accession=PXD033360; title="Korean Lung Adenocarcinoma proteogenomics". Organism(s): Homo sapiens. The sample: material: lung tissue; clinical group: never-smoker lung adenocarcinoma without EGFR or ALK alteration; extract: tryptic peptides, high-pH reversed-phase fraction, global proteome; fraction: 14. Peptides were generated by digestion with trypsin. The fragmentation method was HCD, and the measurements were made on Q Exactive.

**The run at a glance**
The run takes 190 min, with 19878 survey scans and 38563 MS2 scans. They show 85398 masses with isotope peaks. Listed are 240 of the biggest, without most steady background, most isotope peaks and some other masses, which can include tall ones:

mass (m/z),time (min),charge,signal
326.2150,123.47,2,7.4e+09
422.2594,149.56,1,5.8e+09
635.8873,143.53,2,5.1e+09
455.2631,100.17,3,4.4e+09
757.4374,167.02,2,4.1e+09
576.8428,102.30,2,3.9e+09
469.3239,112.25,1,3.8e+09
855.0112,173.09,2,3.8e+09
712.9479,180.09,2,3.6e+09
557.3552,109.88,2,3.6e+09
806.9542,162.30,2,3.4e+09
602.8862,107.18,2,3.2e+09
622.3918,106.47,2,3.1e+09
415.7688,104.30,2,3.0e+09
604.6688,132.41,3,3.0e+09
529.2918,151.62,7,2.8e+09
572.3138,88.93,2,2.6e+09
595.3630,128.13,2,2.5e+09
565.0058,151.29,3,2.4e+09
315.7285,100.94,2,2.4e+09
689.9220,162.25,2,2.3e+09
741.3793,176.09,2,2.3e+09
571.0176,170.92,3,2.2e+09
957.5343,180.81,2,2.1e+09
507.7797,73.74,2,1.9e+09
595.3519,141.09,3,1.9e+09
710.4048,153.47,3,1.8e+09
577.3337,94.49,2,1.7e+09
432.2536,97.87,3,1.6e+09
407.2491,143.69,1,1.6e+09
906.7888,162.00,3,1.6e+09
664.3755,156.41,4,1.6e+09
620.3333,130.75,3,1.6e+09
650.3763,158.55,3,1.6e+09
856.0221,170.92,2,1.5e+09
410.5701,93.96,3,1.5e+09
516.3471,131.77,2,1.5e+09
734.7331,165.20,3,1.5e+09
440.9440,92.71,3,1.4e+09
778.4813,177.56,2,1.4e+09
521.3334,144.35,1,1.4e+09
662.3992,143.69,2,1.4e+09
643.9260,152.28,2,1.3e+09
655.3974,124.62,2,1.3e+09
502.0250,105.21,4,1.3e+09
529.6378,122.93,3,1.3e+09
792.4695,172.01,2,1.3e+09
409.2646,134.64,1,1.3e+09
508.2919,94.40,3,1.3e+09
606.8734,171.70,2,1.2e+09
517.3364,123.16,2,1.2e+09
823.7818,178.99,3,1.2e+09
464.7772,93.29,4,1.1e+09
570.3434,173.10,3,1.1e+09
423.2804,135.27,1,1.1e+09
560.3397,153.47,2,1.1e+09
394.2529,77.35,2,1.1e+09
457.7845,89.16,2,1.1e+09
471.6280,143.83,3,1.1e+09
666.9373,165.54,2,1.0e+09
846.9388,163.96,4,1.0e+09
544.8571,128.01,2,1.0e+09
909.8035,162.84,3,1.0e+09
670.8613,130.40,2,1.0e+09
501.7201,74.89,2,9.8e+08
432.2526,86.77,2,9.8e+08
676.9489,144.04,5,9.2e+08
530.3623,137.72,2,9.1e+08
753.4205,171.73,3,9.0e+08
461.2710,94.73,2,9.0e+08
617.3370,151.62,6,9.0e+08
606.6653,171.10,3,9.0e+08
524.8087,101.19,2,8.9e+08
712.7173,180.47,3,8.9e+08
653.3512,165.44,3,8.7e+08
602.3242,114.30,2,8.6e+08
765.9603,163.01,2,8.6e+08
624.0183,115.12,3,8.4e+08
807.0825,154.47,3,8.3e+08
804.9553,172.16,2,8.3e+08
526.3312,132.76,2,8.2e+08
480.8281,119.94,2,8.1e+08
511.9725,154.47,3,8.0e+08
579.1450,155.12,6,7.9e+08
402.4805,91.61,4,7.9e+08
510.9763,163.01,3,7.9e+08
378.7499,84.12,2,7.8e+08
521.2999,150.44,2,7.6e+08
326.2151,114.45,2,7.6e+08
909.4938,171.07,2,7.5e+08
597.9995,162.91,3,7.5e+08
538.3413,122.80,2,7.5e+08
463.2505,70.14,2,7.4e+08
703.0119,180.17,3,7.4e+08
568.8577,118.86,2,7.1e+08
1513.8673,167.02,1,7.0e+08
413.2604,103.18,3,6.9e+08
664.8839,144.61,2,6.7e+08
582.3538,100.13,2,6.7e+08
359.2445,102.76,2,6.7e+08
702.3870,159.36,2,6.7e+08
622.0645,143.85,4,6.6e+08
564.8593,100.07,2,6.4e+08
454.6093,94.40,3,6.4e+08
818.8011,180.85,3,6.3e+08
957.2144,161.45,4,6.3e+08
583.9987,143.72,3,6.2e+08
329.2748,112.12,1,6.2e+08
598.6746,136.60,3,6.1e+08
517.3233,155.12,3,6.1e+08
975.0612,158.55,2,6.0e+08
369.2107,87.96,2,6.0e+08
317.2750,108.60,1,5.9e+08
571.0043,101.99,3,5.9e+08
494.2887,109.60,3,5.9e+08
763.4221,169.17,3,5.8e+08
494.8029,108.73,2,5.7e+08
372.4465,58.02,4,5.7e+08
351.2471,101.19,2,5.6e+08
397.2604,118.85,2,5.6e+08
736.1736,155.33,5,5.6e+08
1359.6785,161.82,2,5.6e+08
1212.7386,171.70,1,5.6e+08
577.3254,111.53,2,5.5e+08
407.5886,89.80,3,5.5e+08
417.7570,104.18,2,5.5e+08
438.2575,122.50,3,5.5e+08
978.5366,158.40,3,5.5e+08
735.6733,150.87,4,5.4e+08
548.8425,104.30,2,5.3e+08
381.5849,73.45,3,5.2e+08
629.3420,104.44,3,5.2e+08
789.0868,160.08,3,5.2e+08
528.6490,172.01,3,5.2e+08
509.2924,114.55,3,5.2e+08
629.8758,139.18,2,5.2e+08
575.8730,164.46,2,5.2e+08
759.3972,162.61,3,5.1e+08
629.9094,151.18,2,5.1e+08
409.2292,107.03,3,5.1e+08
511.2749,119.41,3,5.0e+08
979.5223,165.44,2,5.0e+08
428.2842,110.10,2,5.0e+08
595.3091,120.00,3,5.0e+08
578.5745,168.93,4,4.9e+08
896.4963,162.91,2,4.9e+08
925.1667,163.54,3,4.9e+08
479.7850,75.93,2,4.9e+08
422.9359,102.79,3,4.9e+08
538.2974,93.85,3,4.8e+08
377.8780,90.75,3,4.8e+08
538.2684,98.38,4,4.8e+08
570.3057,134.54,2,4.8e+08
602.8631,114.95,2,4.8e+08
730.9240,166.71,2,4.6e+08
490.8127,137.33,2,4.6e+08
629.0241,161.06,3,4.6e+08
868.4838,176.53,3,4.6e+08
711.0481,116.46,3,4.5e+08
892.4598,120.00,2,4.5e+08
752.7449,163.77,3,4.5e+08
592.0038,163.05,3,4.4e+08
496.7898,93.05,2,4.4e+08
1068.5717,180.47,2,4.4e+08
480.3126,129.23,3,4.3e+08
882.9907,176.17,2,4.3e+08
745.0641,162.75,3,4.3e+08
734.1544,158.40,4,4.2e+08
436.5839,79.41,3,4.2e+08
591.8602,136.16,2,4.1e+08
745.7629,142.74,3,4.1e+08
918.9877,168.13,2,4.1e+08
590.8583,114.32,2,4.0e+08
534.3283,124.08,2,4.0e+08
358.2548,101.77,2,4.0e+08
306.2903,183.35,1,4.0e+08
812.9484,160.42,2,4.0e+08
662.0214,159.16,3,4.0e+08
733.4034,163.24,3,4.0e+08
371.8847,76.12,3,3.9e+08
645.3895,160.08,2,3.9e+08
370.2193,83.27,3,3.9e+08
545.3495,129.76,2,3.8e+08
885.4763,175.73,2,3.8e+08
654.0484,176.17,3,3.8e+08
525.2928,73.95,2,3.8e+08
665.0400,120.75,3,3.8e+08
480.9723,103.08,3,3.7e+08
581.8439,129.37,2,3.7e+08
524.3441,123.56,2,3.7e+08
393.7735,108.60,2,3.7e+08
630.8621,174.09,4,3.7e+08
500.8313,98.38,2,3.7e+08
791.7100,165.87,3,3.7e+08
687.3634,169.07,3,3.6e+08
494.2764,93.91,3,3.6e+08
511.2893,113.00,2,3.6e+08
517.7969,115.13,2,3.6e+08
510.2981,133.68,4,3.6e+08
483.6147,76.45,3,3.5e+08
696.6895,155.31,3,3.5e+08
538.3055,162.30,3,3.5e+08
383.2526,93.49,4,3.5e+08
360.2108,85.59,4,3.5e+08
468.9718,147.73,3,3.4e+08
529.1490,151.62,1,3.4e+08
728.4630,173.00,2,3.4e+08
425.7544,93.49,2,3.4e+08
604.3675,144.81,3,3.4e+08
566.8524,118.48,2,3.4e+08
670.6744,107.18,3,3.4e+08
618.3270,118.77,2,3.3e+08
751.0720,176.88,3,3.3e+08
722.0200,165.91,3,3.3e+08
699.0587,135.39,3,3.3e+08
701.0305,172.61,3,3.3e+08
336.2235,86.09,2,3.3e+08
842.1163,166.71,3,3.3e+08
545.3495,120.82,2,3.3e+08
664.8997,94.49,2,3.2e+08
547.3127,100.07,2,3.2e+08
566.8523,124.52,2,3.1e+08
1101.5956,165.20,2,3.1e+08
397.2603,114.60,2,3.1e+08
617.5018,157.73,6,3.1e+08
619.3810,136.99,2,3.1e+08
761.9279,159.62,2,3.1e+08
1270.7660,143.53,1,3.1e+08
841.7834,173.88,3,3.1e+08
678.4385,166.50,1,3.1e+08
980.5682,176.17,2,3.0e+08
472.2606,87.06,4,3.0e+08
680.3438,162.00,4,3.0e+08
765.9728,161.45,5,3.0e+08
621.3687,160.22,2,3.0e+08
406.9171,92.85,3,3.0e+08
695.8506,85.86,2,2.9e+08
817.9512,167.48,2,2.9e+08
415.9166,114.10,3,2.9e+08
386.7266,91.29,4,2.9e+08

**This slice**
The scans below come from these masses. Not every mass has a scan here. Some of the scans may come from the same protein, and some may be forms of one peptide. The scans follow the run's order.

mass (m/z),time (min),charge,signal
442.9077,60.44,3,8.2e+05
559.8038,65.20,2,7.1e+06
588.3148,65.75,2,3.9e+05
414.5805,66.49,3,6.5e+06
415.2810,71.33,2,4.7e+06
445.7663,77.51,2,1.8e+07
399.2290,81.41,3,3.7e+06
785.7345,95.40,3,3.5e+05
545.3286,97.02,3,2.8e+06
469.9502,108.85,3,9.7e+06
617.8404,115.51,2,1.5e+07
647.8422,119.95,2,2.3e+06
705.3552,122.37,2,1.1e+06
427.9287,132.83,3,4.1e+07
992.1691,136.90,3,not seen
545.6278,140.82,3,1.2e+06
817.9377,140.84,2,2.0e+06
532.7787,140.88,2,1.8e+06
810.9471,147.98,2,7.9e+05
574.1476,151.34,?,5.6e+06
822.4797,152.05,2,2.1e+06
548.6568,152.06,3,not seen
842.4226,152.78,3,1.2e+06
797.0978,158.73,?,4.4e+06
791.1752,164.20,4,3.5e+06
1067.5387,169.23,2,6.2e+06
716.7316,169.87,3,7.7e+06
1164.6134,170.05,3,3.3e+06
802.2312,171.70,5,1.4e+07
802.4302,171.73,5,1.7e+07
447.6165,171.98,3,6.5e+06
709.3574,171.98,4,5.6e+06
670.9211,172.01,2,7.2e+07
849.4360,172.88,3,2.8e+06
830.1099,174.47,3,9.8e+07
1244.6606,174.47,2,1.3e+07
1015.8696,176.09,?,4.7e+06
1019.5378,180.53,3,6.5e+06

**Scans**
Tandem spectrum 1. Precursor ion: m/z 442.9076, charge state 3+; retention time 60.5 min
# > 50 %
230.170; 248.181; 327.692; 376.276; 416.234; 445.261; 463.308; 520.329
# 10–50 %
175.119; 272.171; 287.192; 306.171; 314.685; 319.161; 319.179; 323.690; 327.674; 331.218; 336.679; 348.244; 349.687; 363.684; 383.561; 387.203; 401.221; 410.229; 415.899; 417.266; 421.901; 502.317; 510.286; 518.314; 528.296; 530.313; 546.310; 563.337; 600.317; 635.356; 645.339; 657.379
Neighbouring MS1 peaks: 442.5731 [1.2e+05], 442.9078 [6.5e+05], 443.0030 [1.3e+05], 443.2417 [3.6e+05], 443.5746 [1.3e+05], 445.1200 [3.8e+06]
Marked peaks:
y1	376.276
y2	463.308
y3	520.329
b1	331.218
b2	445.261
b3	546.310
y3-H2O	502.317
b3-H2O	528.296
a2	417.266
a3	518.314
whole tag	230.170
Proposed peptides:
#1 [TMT6plex]-TNTM[Oxidation]NGSK[TMT6plex] (prob. 99%)
Protein: Protein enabled homolog (ENAH, Q8N8S7)

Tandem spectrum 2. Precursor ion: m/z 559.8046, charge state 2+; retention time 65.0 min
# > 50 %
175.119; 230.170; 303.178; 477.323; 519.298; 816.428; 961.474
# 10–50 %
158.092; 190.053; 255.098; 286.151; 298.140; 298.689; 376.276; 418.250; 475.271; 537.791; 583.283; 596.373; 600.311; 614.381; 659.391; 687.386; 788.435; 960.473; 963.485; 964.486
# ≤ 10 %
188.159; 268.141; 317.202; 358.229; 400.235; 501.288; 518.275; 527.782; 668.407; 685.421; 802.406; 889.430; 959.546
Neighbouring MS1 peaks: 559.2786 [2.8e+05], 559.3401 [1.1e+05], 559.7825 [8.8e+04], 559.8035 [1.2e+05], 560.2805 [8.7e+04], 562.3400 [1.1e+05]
Marked peaks:
y1	175.119
y2	303.178
y5	600.311
y7	802.406
b1	317.202
b2	418.250
b3	519.298
b5	687.386
b6	816.428
y1-NH3	158.092
y2-NH3	286.151
y5-NH3	583.283
b2-H2O	400.235
b3-H2O	501.288
a5	659.391
a6	788.435
internal PAE	298.140
whole tag	230.170
Proposed peptides:
#1 [TMT6plex]-STTPAEQR (prob. 99%)
Protein: Isoform B of Membrane cofactor protein (CD46, P15529-2) (or a close relative)

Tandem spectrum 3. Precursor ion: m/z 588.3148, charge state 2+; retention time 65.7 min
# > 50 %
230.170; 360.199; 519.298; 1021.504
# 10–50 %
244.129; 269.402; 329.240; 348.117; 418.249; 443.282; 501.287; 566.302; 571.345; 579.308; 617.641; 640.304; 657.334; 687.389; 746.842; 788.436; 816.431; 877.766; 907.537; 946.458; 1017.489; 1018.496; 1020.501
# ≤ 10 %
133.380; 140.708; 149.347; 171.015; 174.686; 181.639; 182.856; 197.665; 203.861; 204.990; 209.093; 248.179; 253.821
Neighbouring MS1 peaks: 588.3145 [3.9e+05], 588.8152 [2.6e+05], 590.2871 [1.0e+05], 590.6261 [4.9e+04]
Compared with scan 2, the neutral mass is about 57.02 Da heavier. Recurring here: that scan's b2, b3, b5 and b6. Shifted by that mass: that scan's y2 to 360.199 (y3 here), y5 to 657.334 (y6 here).
Marked peaks:
y3	360.199
y6	657.334
b2	418.249
b3	519.298
b5	687.389
b6	816.431
y6-NH3	640.304
b3-H2O	501.287
a6	788.436
precursor-H2O++	579.308
whole tag	230.170
Proposed peptides:
#1 [TMT6plex]-STTPAEQRG (prob. 90%)
Protein: Isoform B of Membrane cofactor protein (CD46, P15529-2) (or a close relative)

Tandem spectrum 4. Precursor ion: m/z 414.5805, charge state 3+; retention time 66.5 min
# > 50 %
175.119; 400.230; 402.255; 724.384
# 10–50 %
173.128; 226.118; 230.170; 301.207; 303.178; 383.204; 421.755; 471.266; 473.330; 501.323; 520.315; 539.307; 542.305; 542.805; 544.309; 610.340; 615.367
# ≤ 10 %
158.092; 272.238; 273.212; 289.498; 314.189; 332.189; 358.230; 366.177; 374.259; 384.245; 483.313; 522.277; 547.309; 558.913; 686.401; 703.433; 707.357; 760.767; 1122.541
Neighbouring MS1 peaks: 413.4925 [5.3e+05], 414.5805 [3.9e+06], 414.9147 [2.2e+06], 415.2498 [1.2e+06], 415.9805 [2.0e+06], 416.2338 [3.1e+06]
Marked peaks:
y1	175.119
y2	303.178
y3	400.230
y5++	314.189
y8++	471.266
b1	301.207
b2	402.255
b3	501.323
b4	615.367
b5	686.401
b6++	421.755
y1-NH3	158.092
y3-NH3	383.204
y4-NH3	539.307
y5-NH3	610.340
y6-NH3	724.384
b2-H2O	384.245
b3-H2O	483.313
a1	273.212
a2	374.259
a3	473.330
internal PQ	226.118
whole tag	230.170
Proposed peptides:
#1 [TMT6plex]-ATVNARPQR (prob. 99%)
Protein: Regulatory-associated protein of mTOR (RPTOR, Q8N122)

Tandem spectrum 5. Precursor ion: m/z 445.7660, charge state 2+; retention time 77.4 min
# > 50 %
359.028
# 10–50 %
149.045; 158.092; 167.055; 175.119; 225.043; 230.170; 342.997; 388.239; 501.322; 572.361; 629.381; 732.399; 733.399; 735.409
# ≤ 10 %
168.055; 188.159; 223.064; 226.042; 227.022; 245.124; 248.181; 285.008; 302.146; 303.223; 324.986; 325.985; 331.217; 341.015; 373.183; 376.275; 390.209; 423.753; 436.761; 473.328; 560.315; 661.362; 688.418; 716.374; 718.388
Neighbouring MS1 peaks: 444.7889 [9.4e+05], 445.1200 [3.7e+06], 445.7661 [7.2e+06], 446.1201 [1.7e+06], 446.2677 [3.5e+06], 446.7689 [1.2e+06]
Marked peaks:
y1	175.119
y4	390.209
y6	560.315
b1	331.217
b2	388.239
b3	501.322
b4	572.361
b5	629.381
y1-NH3	158.092
y2-NH3	245.124
y3-NH3	302.146
y4-NH3	373.183
a1	303.223
a3	473.328
precursor-H2O++	436.761
whole tag	230.170
Proposed peptides:
#1 [TMT6plex]-TGIAGSR (prob. 98%)
Protein: Beta-1-syntrophin (SNTB1, Q13884)

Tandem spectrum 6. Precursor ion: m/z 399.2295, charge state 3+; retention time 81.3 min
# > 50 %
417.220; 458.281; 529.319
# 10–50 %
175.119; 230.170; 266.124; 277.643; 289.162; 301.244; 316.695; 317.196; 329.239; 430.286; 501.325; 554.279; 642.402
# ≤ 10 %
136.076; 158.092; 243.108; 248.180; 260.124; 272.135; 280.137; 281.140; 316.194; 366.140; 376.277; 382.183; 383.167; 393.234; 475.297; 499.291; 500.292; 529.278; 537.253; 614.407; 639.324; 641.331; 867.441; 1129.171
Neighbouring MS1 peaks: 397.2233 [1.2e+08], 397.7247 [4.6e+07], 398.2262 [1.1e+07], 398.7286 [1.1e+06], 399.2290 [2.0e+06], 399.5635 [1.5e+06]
Marked peaks:
y1	175.119
y2	289.162
y3	417.220
y4	554.279
y4++	277.643
y7	867.441
b1	329.239
b2	458.281
b3	529.319
b4	642.402
y1-NH3	158.092
y2-NH3	272.135
y4-NH3	537.253
a1	301.244
a2	430.286
a3	501.325
a4	614.407
internal QN	243.108
internal HQ	266.124
whole tag	230.170
Proposed peptides:
#1 [TMT6plex]-VEALHQNR (prob. 99%)
Protein: Zinc finger protein 346 (ZNF346, Q9UL40)

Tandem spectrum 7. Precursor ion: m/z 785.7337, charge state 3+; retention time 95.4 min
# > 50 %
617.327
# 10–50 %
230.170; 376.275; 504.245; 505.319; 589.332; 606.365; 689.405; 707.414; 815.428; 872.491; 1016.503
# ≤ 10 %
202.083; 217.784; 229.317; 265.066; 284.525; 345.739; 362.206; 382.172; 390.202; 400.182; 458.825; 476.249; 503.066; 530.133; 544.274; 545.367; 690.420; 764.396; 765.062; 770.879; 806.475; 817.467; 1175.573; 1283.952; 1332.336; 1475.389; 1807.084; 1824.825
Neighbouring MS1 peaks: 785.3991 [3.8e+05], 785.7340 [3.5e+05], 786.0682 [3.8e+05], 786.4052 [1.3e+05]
Marked peaks:
y1	376.275
y2	505.319
y3	606.365
y4	707.414
y5	806.475
y12++	770.879
b1	390.202
b2	504.245
b3	617.327
b5	815.428
b7	1016.503
y4-H2O	689.405
a1	362.206
a2	476.249
a3	589.332
precursor-CH4SO+++	764.396
internal SN	202.083
internal PTSN	400.182
whole tag	230.170
Proposed peptides:
#1 [TMT6plex]-C[Carbamidomethyl]NIPTSNASNNM[Oxidation]VTTEK[TMT6plex] (prob. 90%)
Protein: Double-stranded RNA-specific adenosine deaminase (ADAR, P55265)

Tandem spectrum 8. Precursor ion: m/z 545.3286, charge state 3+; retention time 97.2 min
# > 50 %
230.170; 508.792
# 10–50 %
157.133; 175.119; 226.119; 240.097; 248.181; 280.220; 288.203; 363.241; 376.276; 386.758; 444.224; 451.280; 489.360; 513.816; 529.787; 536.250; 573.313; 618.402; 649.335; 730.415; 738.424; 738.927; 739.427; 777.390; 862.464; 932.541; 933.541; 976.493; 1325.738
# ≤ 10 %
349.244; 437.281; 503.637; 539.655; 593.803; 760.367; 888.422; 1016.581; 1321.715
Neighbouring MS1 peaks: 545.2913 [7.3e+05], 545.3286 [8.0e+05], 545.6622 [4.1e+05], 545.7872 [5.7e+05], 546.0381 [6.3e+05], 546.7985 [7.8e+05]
Marked peaks:
y1	376.276
y2	489.360
y3	618.402
y5	862.464
b3++	386.758
b4++	451.280
b5	1016.581
b5++	508.792
b6++	573.313
precursor-NH3+++	539.655
whole tag	230.170
Proposed peptides:
#1 [TMT6plex]-K[TMT6plex]ANEDELK[TMT6plex] (prob. 99%)
Protein: 26S proteasome non-ATPase regulatory subunit 6 (PSMD6, Q15008)

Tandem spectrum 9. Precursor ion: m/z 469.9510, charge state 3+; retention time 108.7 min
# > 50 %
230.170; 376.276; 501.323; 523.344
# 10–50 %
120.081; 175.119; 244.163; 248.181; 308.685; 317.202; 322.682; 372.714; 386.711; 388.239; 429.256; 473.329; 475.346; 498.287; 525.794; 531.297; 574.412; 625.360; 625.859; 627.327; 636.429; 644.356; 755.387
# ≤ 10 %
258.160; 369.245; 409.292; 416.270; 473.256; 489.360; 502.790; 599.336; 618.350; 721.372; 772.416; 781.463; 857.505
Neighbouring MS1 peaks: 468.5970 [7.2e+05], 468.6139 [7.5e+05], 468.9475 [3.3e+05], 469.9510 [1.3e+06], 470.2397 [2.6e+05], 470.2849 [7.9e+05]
Marked peaks:
y1	376.276
y2	523.344
y3	636.429
b2++	258.160
b3	644.356
b3++	322.682
b4	772.416
b4++	386.711
b2-NH3	498.287
b3-NH3	627.327
b4-NH3	755.387
imm. F	120.081
whole tag	230.170
Proposed peptides:
#1 [TMT6plex]-REEQLFK[TMT6plex] (prob. 99%)
Protein: Importin subunit alpha-5 (KPNA1, P52294) (or a close relative)

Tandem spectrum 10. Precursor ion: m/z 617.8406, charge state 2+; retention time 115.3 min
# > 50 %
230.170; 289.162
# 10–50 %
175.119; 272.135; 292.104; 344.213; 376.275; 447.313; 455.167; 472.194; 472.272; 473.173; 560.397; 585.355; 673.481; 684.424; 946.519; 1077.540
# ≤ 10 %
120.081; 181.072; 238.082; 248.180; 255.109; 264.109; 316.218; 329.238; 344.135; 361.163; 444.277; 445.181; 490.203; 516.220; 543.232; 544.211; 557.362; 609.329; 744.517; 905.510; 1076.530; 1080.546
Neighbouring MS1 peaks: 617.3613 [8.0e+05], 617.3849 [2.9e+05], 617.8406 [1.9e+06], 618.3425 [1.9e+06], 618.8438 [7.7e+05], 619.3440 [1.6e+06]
Marked peaks:
y1	175.119
y2	289.162
b1	344.213
b2	472.272
b3	585.355
b4	684.424
b6	946.519
y2-NH3	272.135
a1	316.218
a2	444.277
a3	557.362
precursor-NH3++	609.329
imm. F	120.081
whole tag	230.170
Proposed peptides:
#1 [TMT6plex]-NQIVFDNR (prob. 99%)
Protein: Protein enabled homolog (ENAH, Q8N8S7)

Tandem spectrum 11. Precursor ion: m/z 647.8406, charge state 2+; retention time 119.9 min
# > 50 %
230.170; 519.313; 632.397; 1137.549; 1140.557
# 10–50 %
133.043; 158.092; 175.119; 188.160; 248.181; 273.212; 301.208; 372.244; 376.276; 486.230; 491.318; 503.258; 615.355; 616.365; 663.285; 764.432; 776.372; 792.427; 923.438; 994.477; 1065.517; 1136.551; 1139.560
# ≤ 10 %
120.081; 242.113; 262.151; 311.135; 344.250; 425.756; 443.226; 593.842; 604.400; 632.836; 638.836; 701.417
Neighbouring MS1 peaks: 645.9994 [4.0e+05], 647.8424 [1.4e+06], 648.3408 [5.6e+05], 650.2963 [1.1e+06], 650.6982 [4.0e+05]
Marked peaks:
y1	175.119
y2	262.151
y5	503.258
y6	663.285
y7	776.372
y8	923.438
y9	994.477
b1	301.208
b2	372.244
b3	519.313
b4	632.397
b5	792.427
y1-NH3	158.092
y5-NH3	486.230
a1	273.212
a2	344.250
a3	491.318
a4	604.400
a5	764.432
precursor-H2O++	638.836
internal PGS	242.113
imm. F	120.081
imm. C(cam)	133.043
whole tag	230.170
Proposed peptides:
#1 [TMT6plex]-AAFIC[Carbamidomethyl]PGSSR (prob. 99%)
Protein: Hemopexin (HPX, P02790)

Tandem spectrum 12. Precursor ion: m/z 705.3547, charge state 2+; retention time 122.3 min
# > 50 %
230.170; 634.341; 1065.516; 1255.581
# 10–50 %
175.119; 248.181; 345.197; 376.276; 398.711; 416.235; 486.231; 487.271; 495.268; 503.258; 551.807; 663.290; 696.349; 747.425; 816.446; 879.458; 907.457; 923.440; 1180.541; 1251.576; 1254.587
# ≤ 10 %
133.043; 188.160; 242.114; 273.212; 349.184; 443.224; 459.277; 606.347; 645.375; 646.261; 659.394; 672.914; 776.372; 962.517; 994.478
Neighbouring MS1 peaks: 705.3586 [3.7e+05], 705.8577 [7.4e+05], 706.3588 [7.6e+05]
Relative to scan 11, this peptide measures about 115.03 Da heavier. Recurring here: scan 11's y1, y5, y6, y7, y8 and y9. Moved by the same mass: scan 11's b1 to 416.235 (b2 here), b2 to 487.271 (b3 here), b3 to 634.341 (b4 here), b4 to 747.425 (b5 here), b5 to 907.457 (b6 here).
Marked peaks:
y1	175.119
y3	349.184
y5	503.258
y6	663.290
y7	776.372
y8	923.440
y9	994.478
y10	1065.516
b1	345.197
b2	416.235
b3	487.271
b4	634.341
b5	747.425
b6	907.457
y5-NH3	486.231
y6-NH3	646.261
a3	459.277
a4	606.347
a6	879.458
precursor-H2O++	696.349
internal PGS	242.114
imm. C(cam)	133.043
whole tag	230.170
Proposed peptides:
#1 [TMT6plex]-DAAFIC[Carbamidomethyl]PGSSR (prob. 99%)
Protein: Hemopexin (HPX, P02790)

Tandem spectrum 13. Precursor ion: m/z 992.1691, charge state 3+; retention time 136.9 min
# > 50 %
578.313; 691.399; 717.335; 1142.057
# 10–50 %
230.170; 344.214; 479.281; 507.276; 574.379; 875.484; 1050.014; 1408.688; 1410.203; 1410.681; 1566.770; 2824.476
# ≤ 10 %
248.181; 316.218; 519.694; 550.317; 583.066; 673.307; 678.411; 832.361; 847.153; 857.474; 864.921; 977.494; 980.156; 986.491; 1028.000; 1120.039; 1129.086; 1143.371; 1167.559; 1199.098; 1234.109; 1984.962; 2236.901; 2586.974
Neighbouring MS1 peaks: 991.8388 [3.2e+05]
Marked peaks:
y6	717.335
y7	832.361
y16++	864.921
y20++	1050.014
y22++	1142.057
y24++	1234.109
b1	344.214
b2	507.276
b3	578.313
b4	691.399
b6	875.484
b20++	1129.086
y10-NH3	1167.559
b6-H2O	857.474
a1	316.218
a2	479.281
a3	550.317
whole tag	230.170
Proposed peptides:
#1 [TMT6plex]-NYALPSPATTEGGSLTPVRDSPC[Carbamidomethyl]TPR selected as M+1 (prob. 90%)
Protein: Regulatory-associated protein of mTOR (RPTOR, Q8N122)

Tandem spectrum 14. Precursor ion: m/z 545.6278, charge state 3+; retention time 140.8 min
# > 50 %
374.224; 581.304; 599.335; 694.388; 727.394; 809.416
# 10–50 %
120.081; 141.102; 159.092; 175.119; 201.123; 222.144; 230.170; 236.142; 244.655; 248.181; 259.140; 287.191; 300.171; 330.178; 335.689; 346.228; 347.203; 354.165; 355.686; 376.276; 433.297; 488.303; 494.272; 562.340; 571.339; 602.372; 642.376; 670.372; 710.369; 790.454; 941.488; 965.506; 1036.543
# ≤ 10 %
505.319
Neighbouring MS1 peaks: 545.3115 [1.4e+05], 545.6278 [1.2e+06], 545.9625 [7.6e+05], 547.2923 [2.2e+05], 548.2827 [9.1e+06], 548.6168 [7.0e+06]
Marked peaks:
y1	175.119
y3	347.203
y4	494.272
y5	581.304
y6	694.388
y7	809.416
y9	965.506
y10	1036.543
b1	287.191
b2	374.224
b4	599.335
b5	670.372
b6	727.394
b8	941.488
y2-NH3	259.140
y3-NH3	330.178
b6-NH3	710.369
a2	346.228
a4	571.339
a5	642.376
internal LS	201.123
imm. F	120.081
whole tag	230.170
Proposed peptides:
#1 [TMT6plex]-GSPQAGVDLSFATR (prob. 99%)
Protein: Beta-1-syntrophin (SNTB1, Q13884)

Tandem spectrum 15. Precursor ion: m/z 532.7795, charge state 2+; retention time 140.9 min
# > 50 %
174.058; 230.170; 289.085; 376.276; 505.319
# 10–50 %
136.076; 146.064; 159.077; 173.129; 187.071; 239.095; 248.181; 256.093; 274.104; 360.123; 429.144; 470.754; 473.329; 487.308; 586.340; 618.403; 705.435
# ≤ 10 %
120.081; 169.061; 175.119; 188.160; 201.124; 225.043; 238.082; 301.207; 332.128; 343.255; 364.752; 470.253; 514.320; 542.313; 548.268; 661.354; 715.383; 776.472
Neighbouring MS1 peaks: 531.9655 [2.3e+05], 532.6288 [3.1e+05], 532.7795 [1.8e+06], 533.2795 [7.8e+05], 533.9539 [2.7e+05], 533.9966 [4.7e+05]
Marked peaks:
y1	376.276
y2	505.319
y3	618.403
y4	705.435
y5	776.472
b1	174.058
b2	289.085
b3	360.123
y2-H2O	487.308
b4-H2O	429.144
a1	146.064
a3	332.128
internal AS	159.077
internal SL-CO	173.129
internal DA	187.071
internal SL	201.124
internal DAS-H2O	256.093
internal DAS	274.104
whole tag	230.170
Proposed peptides:
#1 [Acetyl]-MDASLEK[TMT6plex] (prob. 99%)
Protein: Pyridoxal-dependent decarboxylase domain-containing protein 1 (PDXDC1, Q6P996) (or a close relative)

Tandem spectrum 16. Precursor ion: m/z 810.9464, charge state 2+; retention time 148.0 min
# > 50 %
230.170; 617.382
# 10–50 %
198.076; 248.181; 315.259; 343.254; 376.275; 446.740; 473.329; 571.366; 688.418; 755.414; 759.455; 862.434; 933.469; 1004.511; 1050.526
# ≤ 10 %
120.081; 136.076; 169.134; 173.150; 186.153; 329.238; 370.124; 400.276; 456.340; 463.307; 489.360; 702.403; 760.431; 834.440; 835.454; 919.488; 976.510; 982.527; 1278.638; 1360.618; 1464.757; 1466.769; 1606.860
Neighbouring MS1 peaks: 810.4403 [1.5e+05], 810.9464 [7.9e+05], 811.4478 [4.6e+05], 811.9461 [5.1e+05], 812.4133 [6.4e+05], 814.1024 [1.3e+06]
Marked peaks:
y1	376.275
y2	463.307
y4	617.382
y5	688.418
y6	759.455
y7	919.488
y8	1050.526
y10	1278.638
b1	343.254
b2	456.340
b3	571.366
b4	702.403
b5	862.434
b6	933.469
b7	1004.511
a1	315.259
a5	834.440
a7	976.510
whole tag	230.170
Proposed peptides:
#1 [TMT6plex]-ILDMC[Carbamidomethyl]AAPGSK[TMT6plex] (prob. 99%)
Protein: RNA cytosine C(5)-methyltransferase NSUN2 (NSUN2, Q08J23)

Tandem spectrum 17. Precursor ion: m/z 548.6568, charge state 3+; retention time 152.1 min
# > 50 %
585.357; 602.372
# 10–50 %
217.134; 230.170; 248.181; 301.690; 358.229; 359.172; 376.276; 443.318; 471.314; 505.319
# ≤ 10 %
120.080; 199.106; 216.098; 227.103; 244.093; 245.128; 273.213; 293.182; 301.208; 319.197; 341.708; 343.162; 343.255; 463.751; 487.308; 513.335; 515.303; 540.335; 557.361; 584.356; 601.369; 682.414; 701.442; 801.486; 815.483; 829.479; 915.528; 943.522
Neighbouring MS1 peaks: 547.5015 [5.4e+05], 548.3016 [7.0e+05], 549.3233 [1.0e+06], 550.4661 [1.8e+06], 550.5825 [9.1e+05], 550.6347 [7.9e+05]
Marked peaks:
y1	376.276
y2	505.319
y3	602.372
y3++	301.690
y4	701.442
y5	815.483
b1	301.208
b2	358.229
b3	471.314
b4	585.357
b5	682.414
b6	829.479
b7	943.522
y2-H2O	487.308
y3-H2O	584.356
a1	273.213
a3	443.318
a4	557.361
a6	801.486
a7	915.528
internal PE-CO	199.106
internal PF-CO	217.134
internal PE	227.103
internal PF	245.128
internal NPF	359.172
imm. F	120.080
whole tag	230.170
Proposed peptides:
#1 [TMT6plex]-AGINPFNVPEK[TMT6plex] (prob. 99%)
Protein: Proto-oncogene c-Rel (REL, Q04864)

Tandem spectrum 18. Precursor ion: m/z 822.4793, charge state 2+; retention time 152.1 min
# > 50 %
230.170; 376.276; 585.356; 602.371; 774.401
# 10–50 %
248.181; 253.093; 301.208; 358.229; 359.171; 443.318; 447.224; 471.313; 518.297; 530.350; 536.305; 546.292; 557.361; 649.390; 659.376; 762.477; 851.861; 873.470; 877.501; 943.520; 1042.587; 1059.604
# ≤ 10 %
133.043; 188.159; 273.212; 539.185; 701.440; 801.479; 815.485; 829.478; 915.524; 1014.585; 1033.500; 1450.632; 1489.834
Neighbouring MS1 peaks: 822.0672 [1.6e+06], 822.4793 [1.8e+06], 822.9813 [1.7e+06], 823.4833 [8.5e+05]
Same neutral mass as scan 17, at another charge and at about the same time. The peaks in common include that scan's b3, b4, b6, b7, y1, y3, y4 and y5.
Marked peaks:
y1	376.276
y3	602.371
y4	701.440
y5	815.485
y7	1059.604
b1	301.208
b2	358.229
b3	471.313
b4	585.356
b6	829.478
b7	943.520
b8	1042.587
a1	273.212
a3	443.318
a4	557.361
a6	801.479
a7	915.524
internal NPF	359.171
whole tag	230.170
Proposed peptides:
#1 [TMT6plex]-AGINPFNVPEK[TMT6plex] (prob. 99%)
Protein: Proto-oncogene c-Rel (REL, Q04864)

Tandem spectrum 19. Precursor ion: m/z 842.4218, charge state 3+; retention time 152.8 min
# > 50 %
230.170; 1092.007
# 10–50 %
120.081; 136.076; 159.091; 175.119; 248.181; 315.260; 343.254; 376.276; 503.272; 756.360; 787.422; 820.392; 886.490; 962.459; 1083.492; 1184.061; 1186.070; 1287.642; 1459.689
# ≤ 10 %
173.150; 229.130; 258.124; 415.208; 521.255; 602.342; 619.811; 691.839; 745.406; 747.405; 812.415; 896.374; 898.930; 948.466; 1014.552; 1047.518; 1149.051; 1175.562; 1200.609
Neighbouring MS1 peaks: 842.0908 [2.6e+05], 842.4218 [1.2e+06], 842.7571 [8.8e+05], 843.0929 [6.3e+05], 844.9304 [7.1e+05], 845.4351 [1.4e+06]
Marked peaks:
y1	175.119
y4	503.272
y5	602.342
y7	787.422
y8	886.490
y9	1014.552
y11	1200.609
y12	1287.642
y14	1459.689
y19++	1092.007
b1	343.254
b4	747.405
b8++	619.811
b10++	691.839
b11++	756.360
b12++	820.392
b15++	962.459
b17++	1047.518
y2-NH3	229.130
y3-NH3	415.208
y19-NH3++	1083.492
a1	315.260
internal AW	258.124
imm. F	120.081
imm. Y	136.076
imm. W	159.091
whole tag	230.170
Proposed peptides:
#1 [TMT6plex]-LPC[Carbamidomethyl]FYRGDSGEQVGQVAWAR (prob. 99%)
Protein: Nectin-4 (NECTIN4, Q96NY8)

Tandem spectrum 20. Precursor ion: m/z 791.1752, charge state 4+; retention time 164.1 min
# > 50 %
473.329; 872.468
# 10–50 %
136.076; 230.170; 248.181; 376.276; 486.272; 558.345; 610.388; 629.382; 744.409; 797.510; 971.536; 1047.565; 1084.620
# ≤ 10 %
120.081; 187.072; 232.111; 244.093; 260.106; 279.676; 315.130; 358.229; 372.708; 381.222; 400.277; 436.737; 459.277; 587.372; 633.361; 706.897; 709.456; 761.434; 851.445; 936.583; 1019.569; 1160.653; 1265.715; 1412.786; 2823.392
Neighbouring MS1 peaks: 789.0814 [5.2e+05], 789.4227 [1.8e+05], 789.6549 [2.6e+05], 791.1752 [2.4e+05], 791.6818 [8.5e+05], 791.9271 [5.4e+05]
Marked peaks:
y1	376.276
y2	473.329
y3	610.388
y4	709.456
y7	936.583
y10	1265.715
y10++	633.361
y11	1412.786
y11++	706.897
b1	358.229
b2	459.277
b3	558.345
b4	629.382
b5	744.409
b6	872.468
b7	971.536
b8	1084.620
internal AD	187.072
internal C[Carbamidomethyl]V-CO	232.111
internal DQ	244.093
internal C[Carbamidomethyl]V	260.106
internal ADQ	315.130
imm. F	120.081
imm. Y	136.076
whole tag	230.170
Proposed peptides:
#1 [TMT6plex]-QTVADQVLVGSYC[Carbamidomethyl]VFSNQGGLVHPK[TMT6plex] (prob. 99%)
Protein: Eukaryotic translation initiation factor 6 (EIF6, P56537)

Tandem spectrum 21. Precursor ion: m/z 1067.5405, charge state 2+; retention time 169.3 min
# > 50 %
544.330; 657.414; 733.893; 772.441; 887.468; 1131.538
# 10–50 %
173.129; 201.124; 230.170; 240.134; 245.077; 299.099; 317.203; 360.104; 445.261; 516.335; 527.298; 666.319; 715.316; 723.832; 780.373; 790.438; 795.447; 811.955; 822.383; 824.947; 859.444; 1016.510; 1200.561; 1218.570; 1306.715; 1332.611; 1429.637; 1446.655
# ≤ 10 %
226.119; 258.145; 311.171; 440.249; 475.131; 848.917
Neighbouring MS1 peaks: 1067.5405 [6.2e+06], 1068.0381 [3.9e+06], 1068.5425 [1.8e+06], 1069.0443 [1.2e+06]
Marked peaks:
b1	317.203
b2	445.261
b3	544.330
b4	657.414
b5	772.441
b6	887.468
b7	1016.510
b8	1131.538
b9	1218.570
b10	1332.611
b11	1446.655
b3-NH3	527.298
b9-H2O	1200.561
b11-NH3	1429.637
a3	516.335
internal TV-CO	173.129
internal TV	201.124
internal TVG-H2O	240.134
internal DE	245.077
internal TVG	258.145
internal DDE	360.104
internal DDED	475.131
whole tag	230.170
Proposed peptides:
#1 [TMT6plex]-SQVLDDEDSNNITVGSLV (prob. 99%)
Protein: Translocation protein SEC63 homolog (SEC63, Q9UGP8)

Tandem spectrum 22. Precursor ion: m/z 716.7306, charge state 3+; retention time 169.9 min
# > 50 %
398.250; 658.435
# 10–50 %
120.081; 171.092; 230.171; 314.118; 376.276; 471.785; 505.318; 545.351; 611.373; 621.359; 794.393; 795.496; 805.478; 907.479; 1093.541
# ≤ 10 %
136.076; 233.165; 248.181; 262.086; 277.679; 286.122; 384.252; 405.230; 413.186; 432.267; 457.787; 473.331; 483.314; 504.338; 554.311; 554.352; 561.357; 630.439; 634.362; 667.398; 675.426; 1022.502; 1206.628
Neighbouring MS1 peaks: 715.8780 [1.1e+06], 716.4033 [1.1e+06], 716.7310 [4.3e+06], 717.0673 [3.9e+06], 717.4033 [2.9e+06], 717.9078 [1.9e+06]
Marked peaks:
y1	376.276
y2	505.318
y3	634.362
y4	794.393
y5	907.479
y6	1022.502
y7	1093.541
y8	1206.628
b2	432.267
b3	545.351
b4	658.435
b5	795.496
b5++	398.250
b6++	471.785
b9++	621.359
a4	630.439
imm. F	120.081
whole tag	230.171
Proposed peptides:
#1 [TMT6plex]-TTLLHFIADIC[Carbamidomethyl]EEK[TMT6plex] (prob. 99%)
Protein: Protein diaphanous homolog 2 (DIAPH2, O60879)

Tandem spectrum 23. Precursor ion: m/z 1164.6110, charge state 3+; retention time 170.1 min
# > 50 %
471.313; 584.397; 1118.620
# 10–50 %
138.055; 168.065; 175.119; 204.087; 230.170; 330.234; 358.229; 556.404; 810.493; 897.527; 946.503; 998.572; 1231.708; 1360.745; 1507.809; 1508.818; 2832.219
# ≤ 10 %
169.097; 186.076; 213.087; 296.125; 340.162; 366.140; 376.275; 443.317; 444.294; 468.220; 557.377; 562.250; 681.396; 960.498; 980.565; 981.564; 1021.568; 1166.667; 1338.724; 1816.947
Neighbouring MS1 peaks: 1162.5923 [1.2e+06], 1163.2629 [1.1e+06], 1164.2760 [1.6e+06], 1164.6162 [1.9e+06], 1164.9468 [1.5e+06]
Marked peaks:
y1	175.119
y4	444.294
y5	557.377
y9	1021.568
y10	1118.620
y11	1231.708
y12	1360.745
y13	1507.809
b1	358.229
b2	471.313
b3	584.397
b5	810.493
b6	897.527
b7	998.572
b9	1166.667
b7-H2O	980.565
a1	330.234
a2	443.317
a3	556.404
internal PA	169.097
internal PAGN	340.162
internal PAGNQ	468.220
internal PATYE	562.250
whole tag	230.170
b7-H2O iso1	981.564
y13 iso1	1508.818
Proposed peptides:
#1 [TMT6plex]-QLLPESTPAGNQEM[Oxidation]ELFELPATYEIGIVR selected as M+1 (prob. 75%)
#2 [TMT6plex]-QLLPESTPAGN[Deamidated]QEM[Oxidation]ELFELPATYEIGIVR (prob. 10%)
Protein: Polyamine-transporting ATPase 13A3 (ATP13A3, Q9H7F0)

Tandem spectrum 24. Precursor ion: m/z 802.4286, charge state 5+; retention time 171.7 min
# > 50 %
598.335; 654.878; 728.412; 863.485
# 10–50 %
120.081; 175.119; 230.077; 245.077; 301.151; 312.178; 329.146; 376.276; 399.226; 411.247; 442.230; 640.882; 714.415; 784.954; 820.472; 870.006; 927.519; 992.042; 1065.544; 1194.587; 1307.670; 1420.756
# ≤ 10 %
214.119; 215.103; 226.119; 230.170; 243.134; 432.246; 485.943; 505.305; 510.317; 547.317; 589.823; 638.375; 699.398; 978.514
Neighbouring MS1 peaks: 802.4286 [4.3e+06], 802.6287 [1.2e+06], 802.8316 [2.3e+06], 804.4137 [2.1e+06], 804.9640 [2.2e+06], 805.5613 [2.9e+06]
Marked peaks:
y1	175.119
y2	312.178
y3	411.247
y4	510.317
y5	638.375
y7	863.485
y7++	432.246
y8	978.514
y9	1065.544
y10	1194.587
y11	1307.670
y12	1420.756
internal GGV	214.119
internal DGG	230.077
internal VDGG	329.146
internal LAVD	399.226
imm. F	120.081
whole tag	230.170
Proposed peptides:
#1 [TMT6plex]-RALLENM[Oxidation]EGLFLAVDEIVDGGVILESDPQQVVHR selected as M+1 (prob. 90%)
Protein: Coatomer subunit zeta-1 (COPZ1, P61923)

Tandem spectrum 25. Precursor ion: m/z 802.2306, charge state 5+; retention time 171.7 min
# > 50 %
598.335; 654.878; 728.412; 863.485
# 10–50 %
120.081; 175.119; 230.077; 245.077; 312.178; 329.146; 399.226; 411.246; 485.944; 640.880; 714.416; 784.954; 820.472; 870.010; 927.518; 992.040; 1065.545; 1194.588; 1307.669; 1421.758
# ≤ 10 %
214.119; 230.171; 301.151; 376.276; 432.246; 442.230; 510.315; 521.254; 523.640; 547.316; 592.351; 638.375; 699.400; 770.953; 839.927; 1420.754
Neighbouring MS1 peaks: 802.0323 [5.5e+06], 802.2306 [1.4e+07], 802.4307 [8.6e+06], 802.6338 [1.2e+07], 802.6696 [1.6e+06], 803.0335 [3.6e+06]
Marked peaks:
y1	175.119
y2	312.178
y3	411.246
y4	510.315
y5	638.375
y7	863.485
y7++	432.246
y9	1065.545
y10	1194.588
y11	1307.669
y12	1420.754
internal GGV	214.119
internal DGG	230.077
internal VDGG	329.146
internal LAVD	399.226
imm. F	120.081
whole tag	230.171
y12 iso1	1421.758
Proposed peptides:
#1 [TMT6plex]-RALLENM[Oxidation]EGLFLAVDEIVDGGVILESDPQQVVHR (prob. 90%)
Protein: Coatomer subunit zeta-1 (COPZ1, P61923)

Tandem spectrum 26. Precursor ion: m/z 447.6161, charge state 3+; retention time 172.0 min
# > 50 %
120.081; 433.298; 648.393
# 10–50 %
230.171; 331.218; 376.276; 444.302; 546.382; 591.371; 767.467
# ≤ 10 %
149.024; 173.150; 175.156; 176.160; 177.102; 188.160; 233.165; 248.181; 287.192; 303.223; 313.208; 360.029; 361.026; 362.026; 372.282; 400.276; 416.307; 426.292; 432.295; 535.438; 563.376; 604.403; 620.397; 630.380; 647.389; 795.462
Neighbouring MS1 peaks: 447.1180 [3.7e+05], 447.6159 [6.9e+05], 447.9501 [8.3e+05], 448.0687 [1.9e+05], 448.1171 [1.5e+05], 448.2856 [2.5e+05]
Marked peaks:
y1	376.276
y2	433.298
y3	546.382
b1	331.218
b2	444.302
b3	591.371
b4	648.393
b5	795.462
b2-H2O	426.292
b4-H2O	630.380
a1	303.223
a2	416.307
a3	563.376
a4	620.397
a5	767.467
imm. F	120.081
whole tag	230.171
Proposed peptides:
#1 [TMT6plex]-TLFGFLGK[TMT6plex] (prob. 99%)
Protein: Serine/arginine-rich splicing factor 11 (SRSF11, Q05519)

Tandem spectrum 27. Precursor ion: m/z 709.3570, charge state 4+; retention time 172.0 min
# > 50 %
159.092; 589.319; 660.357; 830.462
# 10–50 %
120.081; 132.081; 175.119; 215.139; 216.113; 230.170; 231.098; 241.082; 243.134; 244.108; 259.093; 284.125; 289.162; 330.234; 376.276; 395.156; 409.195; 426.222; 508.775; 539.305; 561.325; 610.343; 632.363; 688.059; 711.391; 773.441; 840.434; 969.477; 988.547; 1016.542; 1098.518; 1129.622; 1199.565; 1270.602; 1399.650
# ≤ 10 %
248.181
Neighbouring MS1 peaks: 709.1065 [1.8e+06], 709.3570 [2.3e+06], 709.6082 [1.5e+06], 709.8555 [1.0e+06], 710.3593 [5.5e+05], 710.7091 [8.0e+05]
Marked peaks:
y1	175.119
y2	289.162
y3	426.222
y4	539.305
y5	610.343
y6	711.391
y7	840.434
y8	969.477
y9	1098.518
y10	1199.565
y11	1270.602
y12	1399.650
y3-NH3	409.195
b3-CH4SO	589.319
b4-CH4SO	660.357
b5-CH4SO	773.441
b6-CH4SO	830.462
b7-CH4SO	1016.542
b8-CH4SO	1129.622
imm. F	120.081
imm. W	159.092
whole tag	230.170
Proposed peptides:
#1 [TMT6plex]-M[Oxidation]FEAIGWILEEATEEETALHNR (prob. 90%)
Protein: Polyamine-transporting ATPase 13A3 (ATP13A3, Q9H7F0)

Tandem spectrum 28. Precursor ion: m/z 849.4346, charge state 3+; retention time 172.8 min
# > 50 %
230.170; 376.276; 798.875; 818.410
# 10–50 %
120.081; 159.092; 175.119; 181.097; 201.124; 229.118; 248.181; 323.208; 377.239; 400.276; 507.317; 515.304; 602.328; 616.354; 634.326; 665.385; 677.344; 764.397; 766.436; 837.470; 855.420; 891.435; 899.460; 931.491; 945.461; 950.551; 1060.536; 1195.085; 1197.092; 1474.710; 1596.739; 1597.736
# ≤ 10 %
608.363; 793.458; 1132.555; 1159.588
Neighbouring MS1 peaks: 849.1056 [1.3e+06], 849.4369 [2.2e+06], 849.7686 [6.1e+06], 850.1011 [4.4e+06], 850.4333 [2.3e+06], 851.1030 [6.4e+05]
Marked peaks:
y1	376.276
y2	507.317
y3	608.363
y4	665.385
y5	766.436
y6	837.470
y7	950.551
b1	377.239
b4	677.344
b10	1596.739
b10++	798.875
b11++	855.420
b6-NH3	945.461
internal DL-CO	201.124
internal DL	229.118
imm. F	120.081
imm. W	159.092
whole tag	230.170
b10 iso1	1597.736
Proposed peptides:
#1 [TMT6plex]-FQGDREWFWDLATGTMK[TMT6plex] (prob. 99%)
Protein: Hemopexin (HPX, P02790)

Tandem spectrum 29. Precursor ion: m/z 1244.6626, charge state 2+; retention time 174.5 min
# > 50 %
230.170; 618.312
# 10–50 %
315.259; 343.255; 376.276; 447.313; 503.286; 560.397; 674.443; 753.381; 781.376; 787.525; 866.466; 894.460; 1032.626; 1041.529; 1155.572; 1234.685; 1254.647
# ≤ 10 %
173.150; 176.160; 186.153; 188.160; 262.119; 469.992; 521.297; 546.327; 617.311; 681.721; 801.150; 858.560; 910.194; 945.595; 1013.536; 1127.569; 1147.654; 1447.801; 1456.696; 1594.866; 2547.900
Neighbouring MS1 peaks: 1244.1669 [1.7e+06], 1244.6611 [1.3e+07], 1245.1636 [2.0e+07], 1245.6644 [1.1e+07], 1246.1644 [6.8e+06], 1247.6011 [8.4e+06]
Marked peaks:
y1	376.276
y2	447.313
y3	560.397
y4	674.443
y5	787.525
y6	858.560
y7	945.595
y8	1032.626
y9	1147.654
y10	1234.685
y12	1447.801
y13	1594.866
b1	343.255
b2	503.286
b3	618.312
b4	781.376
b5	894.460
b6	1041.529
b7	1155.572
b8	1254.647
b10	1456.696
a1	315.259
a4	753.381
a5	866.466
a6	1013.536
internal FN	262.119
whole tag	230.170
Proposed peptides:
#1 [TMT6plex]-IC[Carbamidomethyl]DYLFNVSDSSALNLAK[TMT6plex] (prob. 99%)
Protein: Double-stranded RNA-specific adenosine deaminase (ADAR, P55265)

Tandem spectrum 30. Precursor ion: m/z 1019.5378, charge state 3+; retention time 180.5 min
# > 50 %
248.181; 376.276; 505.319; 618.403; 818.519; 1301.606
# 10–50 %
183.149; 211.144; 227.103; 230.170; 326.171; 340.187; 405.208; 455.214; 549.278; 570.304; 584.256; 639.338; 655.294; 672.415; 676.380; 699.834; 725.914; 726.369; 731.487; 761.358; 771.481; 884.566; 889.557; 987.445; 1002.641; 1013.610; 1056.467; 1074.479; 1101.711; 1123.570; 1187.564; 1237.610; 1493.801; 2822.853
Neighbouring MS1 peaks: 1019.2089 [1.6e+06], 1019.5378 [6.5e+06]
Marked peaks:
y1	376.276
y2	505.319
y3	618.403
y4	731.487
y5	818.519
y6	889.557
y7	1002.641
y8	1101.711
b3	639.338
b4	726.369
b6	987.445
b7	1074.479
b8	1187.564
b9	1301.606
b7-H2O	1056.467
b8-CH4SO	1123.570
b9-CH4SO	1237.610
internal PI-CO	183.149
internal PI	211.144
internal PIE	340.187
internal PIED	455.214
internal PIEDE	584.256
internal PIEDEA	655.294
whole tag	230.170
Proposed peptides:
#1 [TMT6plex]-M[Oxidation]VYSTC[Carbamidomethyl]SLNPIEDEAVIASLLEK[TMT6plex] (prob. 99%)
Protein: RNA cytosine C(5)-methyltransferase NSUN2 (NSUN2, Q08J23)

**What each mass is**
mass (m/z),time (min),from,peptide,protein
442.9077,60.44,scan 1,[TMT6plex]-TNTM[Oxidation]NGSK[TMT6plex],ENAH
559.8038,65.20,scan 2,[TMT6plex]-STTPAEQR,CD46 (or a close relative)
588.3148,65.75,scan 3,[TMT6plex]-STTPAEQRG,CD46 (or a close relative)
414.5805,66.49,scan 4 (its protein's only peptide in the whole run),[TMT6plex]-ATVNARPQR,RPTOR (rests on one peptide)
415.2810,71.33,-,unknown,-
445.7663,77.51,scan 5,[TMT6plex]-TGIAGSR,SNTB1
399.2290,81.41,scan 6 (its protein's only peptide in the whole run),[TMT6plex]-VEALHQNR,ZNF346 (rests on one peptide)
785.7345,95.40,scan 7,[TMT6plex]-C[Carbamidomethyl]NIPTSNASNNM[Oxidation]VTTEK[TMT6plex],ADAR
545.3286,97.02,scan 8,[TMT6plex]-K[TMT6plex]ANEDELK[TMT6plex],PSMD6
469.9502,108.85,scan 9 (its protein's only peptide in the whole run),[TMT6plex]-REEQLFK[TMT6plex],KPNA1 (or a close relative) (rests on one peptide)
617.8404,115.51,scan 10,[TMT6plex]-NQIVFDNR,ENAH
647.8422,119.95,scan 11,[TMT6plex]-AAFIC[Carbamidomethyl]PGSSR,HPX
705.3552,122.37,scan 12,[TMT6plex]-DAAFIC[Carbamidomethyl]PGSSR,HPX
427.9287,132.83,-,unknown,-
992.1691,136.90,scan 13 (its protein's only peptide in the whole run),[TMT6plex]-NYALPSPATTEGGSLTPVRDSPC[Carbamidomethyl]TPR selected as M+1,RPTOR (rests on one peptide)
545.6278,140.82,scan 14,[TMT6plex]-GSPQAGVDLSFATR,SNTB1
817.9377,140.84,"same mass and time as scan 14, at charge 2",[TMT6plex]-GSPQAGVDLSFATR,SNTB1
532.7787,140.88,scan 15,[Acetyl]-MDASLEK[TMT6plex],PDXDC1 (or a close relative)
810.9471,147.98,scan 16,[TMT6plex]-ILDMC[Carbamidomethyl]AAPGSK[TMT6plex],NSUN2
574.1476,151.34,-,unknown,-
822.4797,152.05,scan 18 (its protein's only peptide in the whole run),[TMT6plex]-AGINPFNVPEK[TMT6plex],REL (rests on one peptide)
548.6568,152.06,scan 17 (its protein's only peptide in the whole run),[TMT6plex]-AGINPFNVPEK[TMT6plex],REL (rests on one peptide)
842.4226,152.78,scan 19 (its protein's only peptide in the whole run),[TMT6plex]-LPC[Carbamidomethyl]FYRGDSGEQVGQVAWAR,NECTIN4 (rests on one peptide)
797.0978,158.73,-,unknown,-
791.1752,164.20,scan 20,[TMT6plex]-QTVADQVLVGSYC[Carbamidomethyl]VFSNQGGLVHPK[TMT6plex],EIF6
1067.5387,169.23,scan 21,[TMT6plex]-SQVLDDEDSNNITVGSLV,SEC63
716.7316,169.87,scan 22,[TMT6plex]-TTLLHFIADIC[Carbamidomethyl]EEK[TMT6plex],DIAPH2
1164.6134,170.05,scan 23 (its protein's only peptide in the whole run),[TMT6plex]-QLLPESTPAGNQEM[Oxidation]ELFELPATYEIGIVR selected as M+1 (uncertain),ATP13A3 (rests on one peptide)
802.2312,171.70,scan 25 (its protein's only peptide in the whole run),[TMT6plex]-RALLENM[Oxidation]EGLFLAVDEIVDGGVILESDPQQVVHR,COPZ1 (rests on one peptide)
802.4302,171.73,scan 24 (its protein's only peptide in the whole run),[TMT6plex]-RALLENM[Oxidation]EGLFLAVDEIVDGGVILESDPQQVVHR selected as M+1,COPZ1 (rests on one peptide)
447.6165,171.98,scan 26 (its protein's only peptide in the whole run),[TMT6plex]-TLFGFLGK[TMT6plex],SRSF11 (rests on one peptide)
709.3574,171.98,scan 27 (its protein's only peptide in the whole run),[TMT6plex]-M[Oxidation]FEAIGWILEEATEEETALHNR,ATP13A3 (rests on one peptide)
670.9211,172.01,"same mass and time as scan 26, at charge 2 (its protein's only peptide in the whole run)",[TMT6plex]-TLFGFLGK[TMT6plex],SRSF11 (rests on one peptide)
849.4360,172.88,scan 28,[TMT6plex]-FQGDREWFWDLATGTMK[TMT6plex],HPX
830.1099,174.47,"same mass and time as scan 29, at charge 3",[TMT6plex]-IC[Carbamidomethyl]DYLFNVSDSSALNLAK[TMT6plex],ADAR
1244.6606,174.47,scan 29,[TMT6plex]-IC[Carbamidomethyl]DYLFNVSDSSALNLAK[TMT6plex],ADAR
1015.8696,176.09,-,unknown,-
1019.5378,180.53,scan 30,[TMT6plex]-M[Oxidation]VYSTC[Carbamidomethyl]SLNPIEDEAVIASLLEK[TMT6plex],NSUN2

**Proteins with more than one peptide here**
- Scans 1 and 10: 2 peptides of Protein enabled homolog (ENAH, Q8N8S7). These scans cover residues 500-507 and 520-527 of its 591 residues.
- Scans 2 and 3: 2 peptides of Isoform B of Membrane cofactor protein (CD46, P15529-2). These scans cover residues 391-399 of its 399 residues. Each could also come from a close relative.
- Scans 4 and 13: 2 peptides of Regulatory-associated protein of mTOR (RPTOR, Q8N122). These scans cover residues 691-716 and 841-849 of its 1335 residues.
- Scans 5 and 14: 2 peptides of Beta-1-syntrophin (SNTB1, Q13884). These scans cover residues 315-321 and 388-401 of its 538 residues.
- Scans 7 and 29: 2 peptides of Double-stranded RNA-specific adenosine deaminase (ADAR, P55265). These scans cover residues 303-320 and 392-408 of its 1226 residues.
- Scans 11, 12 and 28: 3 peptides of Hemopexin (HPX, P02790). These scans cover residues 162-178 and 361-371 of its 462 residues.
- Scans 16 and 30: 2 peptides of RNA cytosine C(5)-methyltransferase NSUN2 (NSUN2, Q08J23). These scans cover residues 180-190 and 316-338 of its 767 residues.
- Scans 23 and 27: 2 peptides of Polyamine-transporting ATPase 13A3 (ATP13A3, Q9H7F0). These scans cover residues 564-585 and 596-624 of its 1226 residues.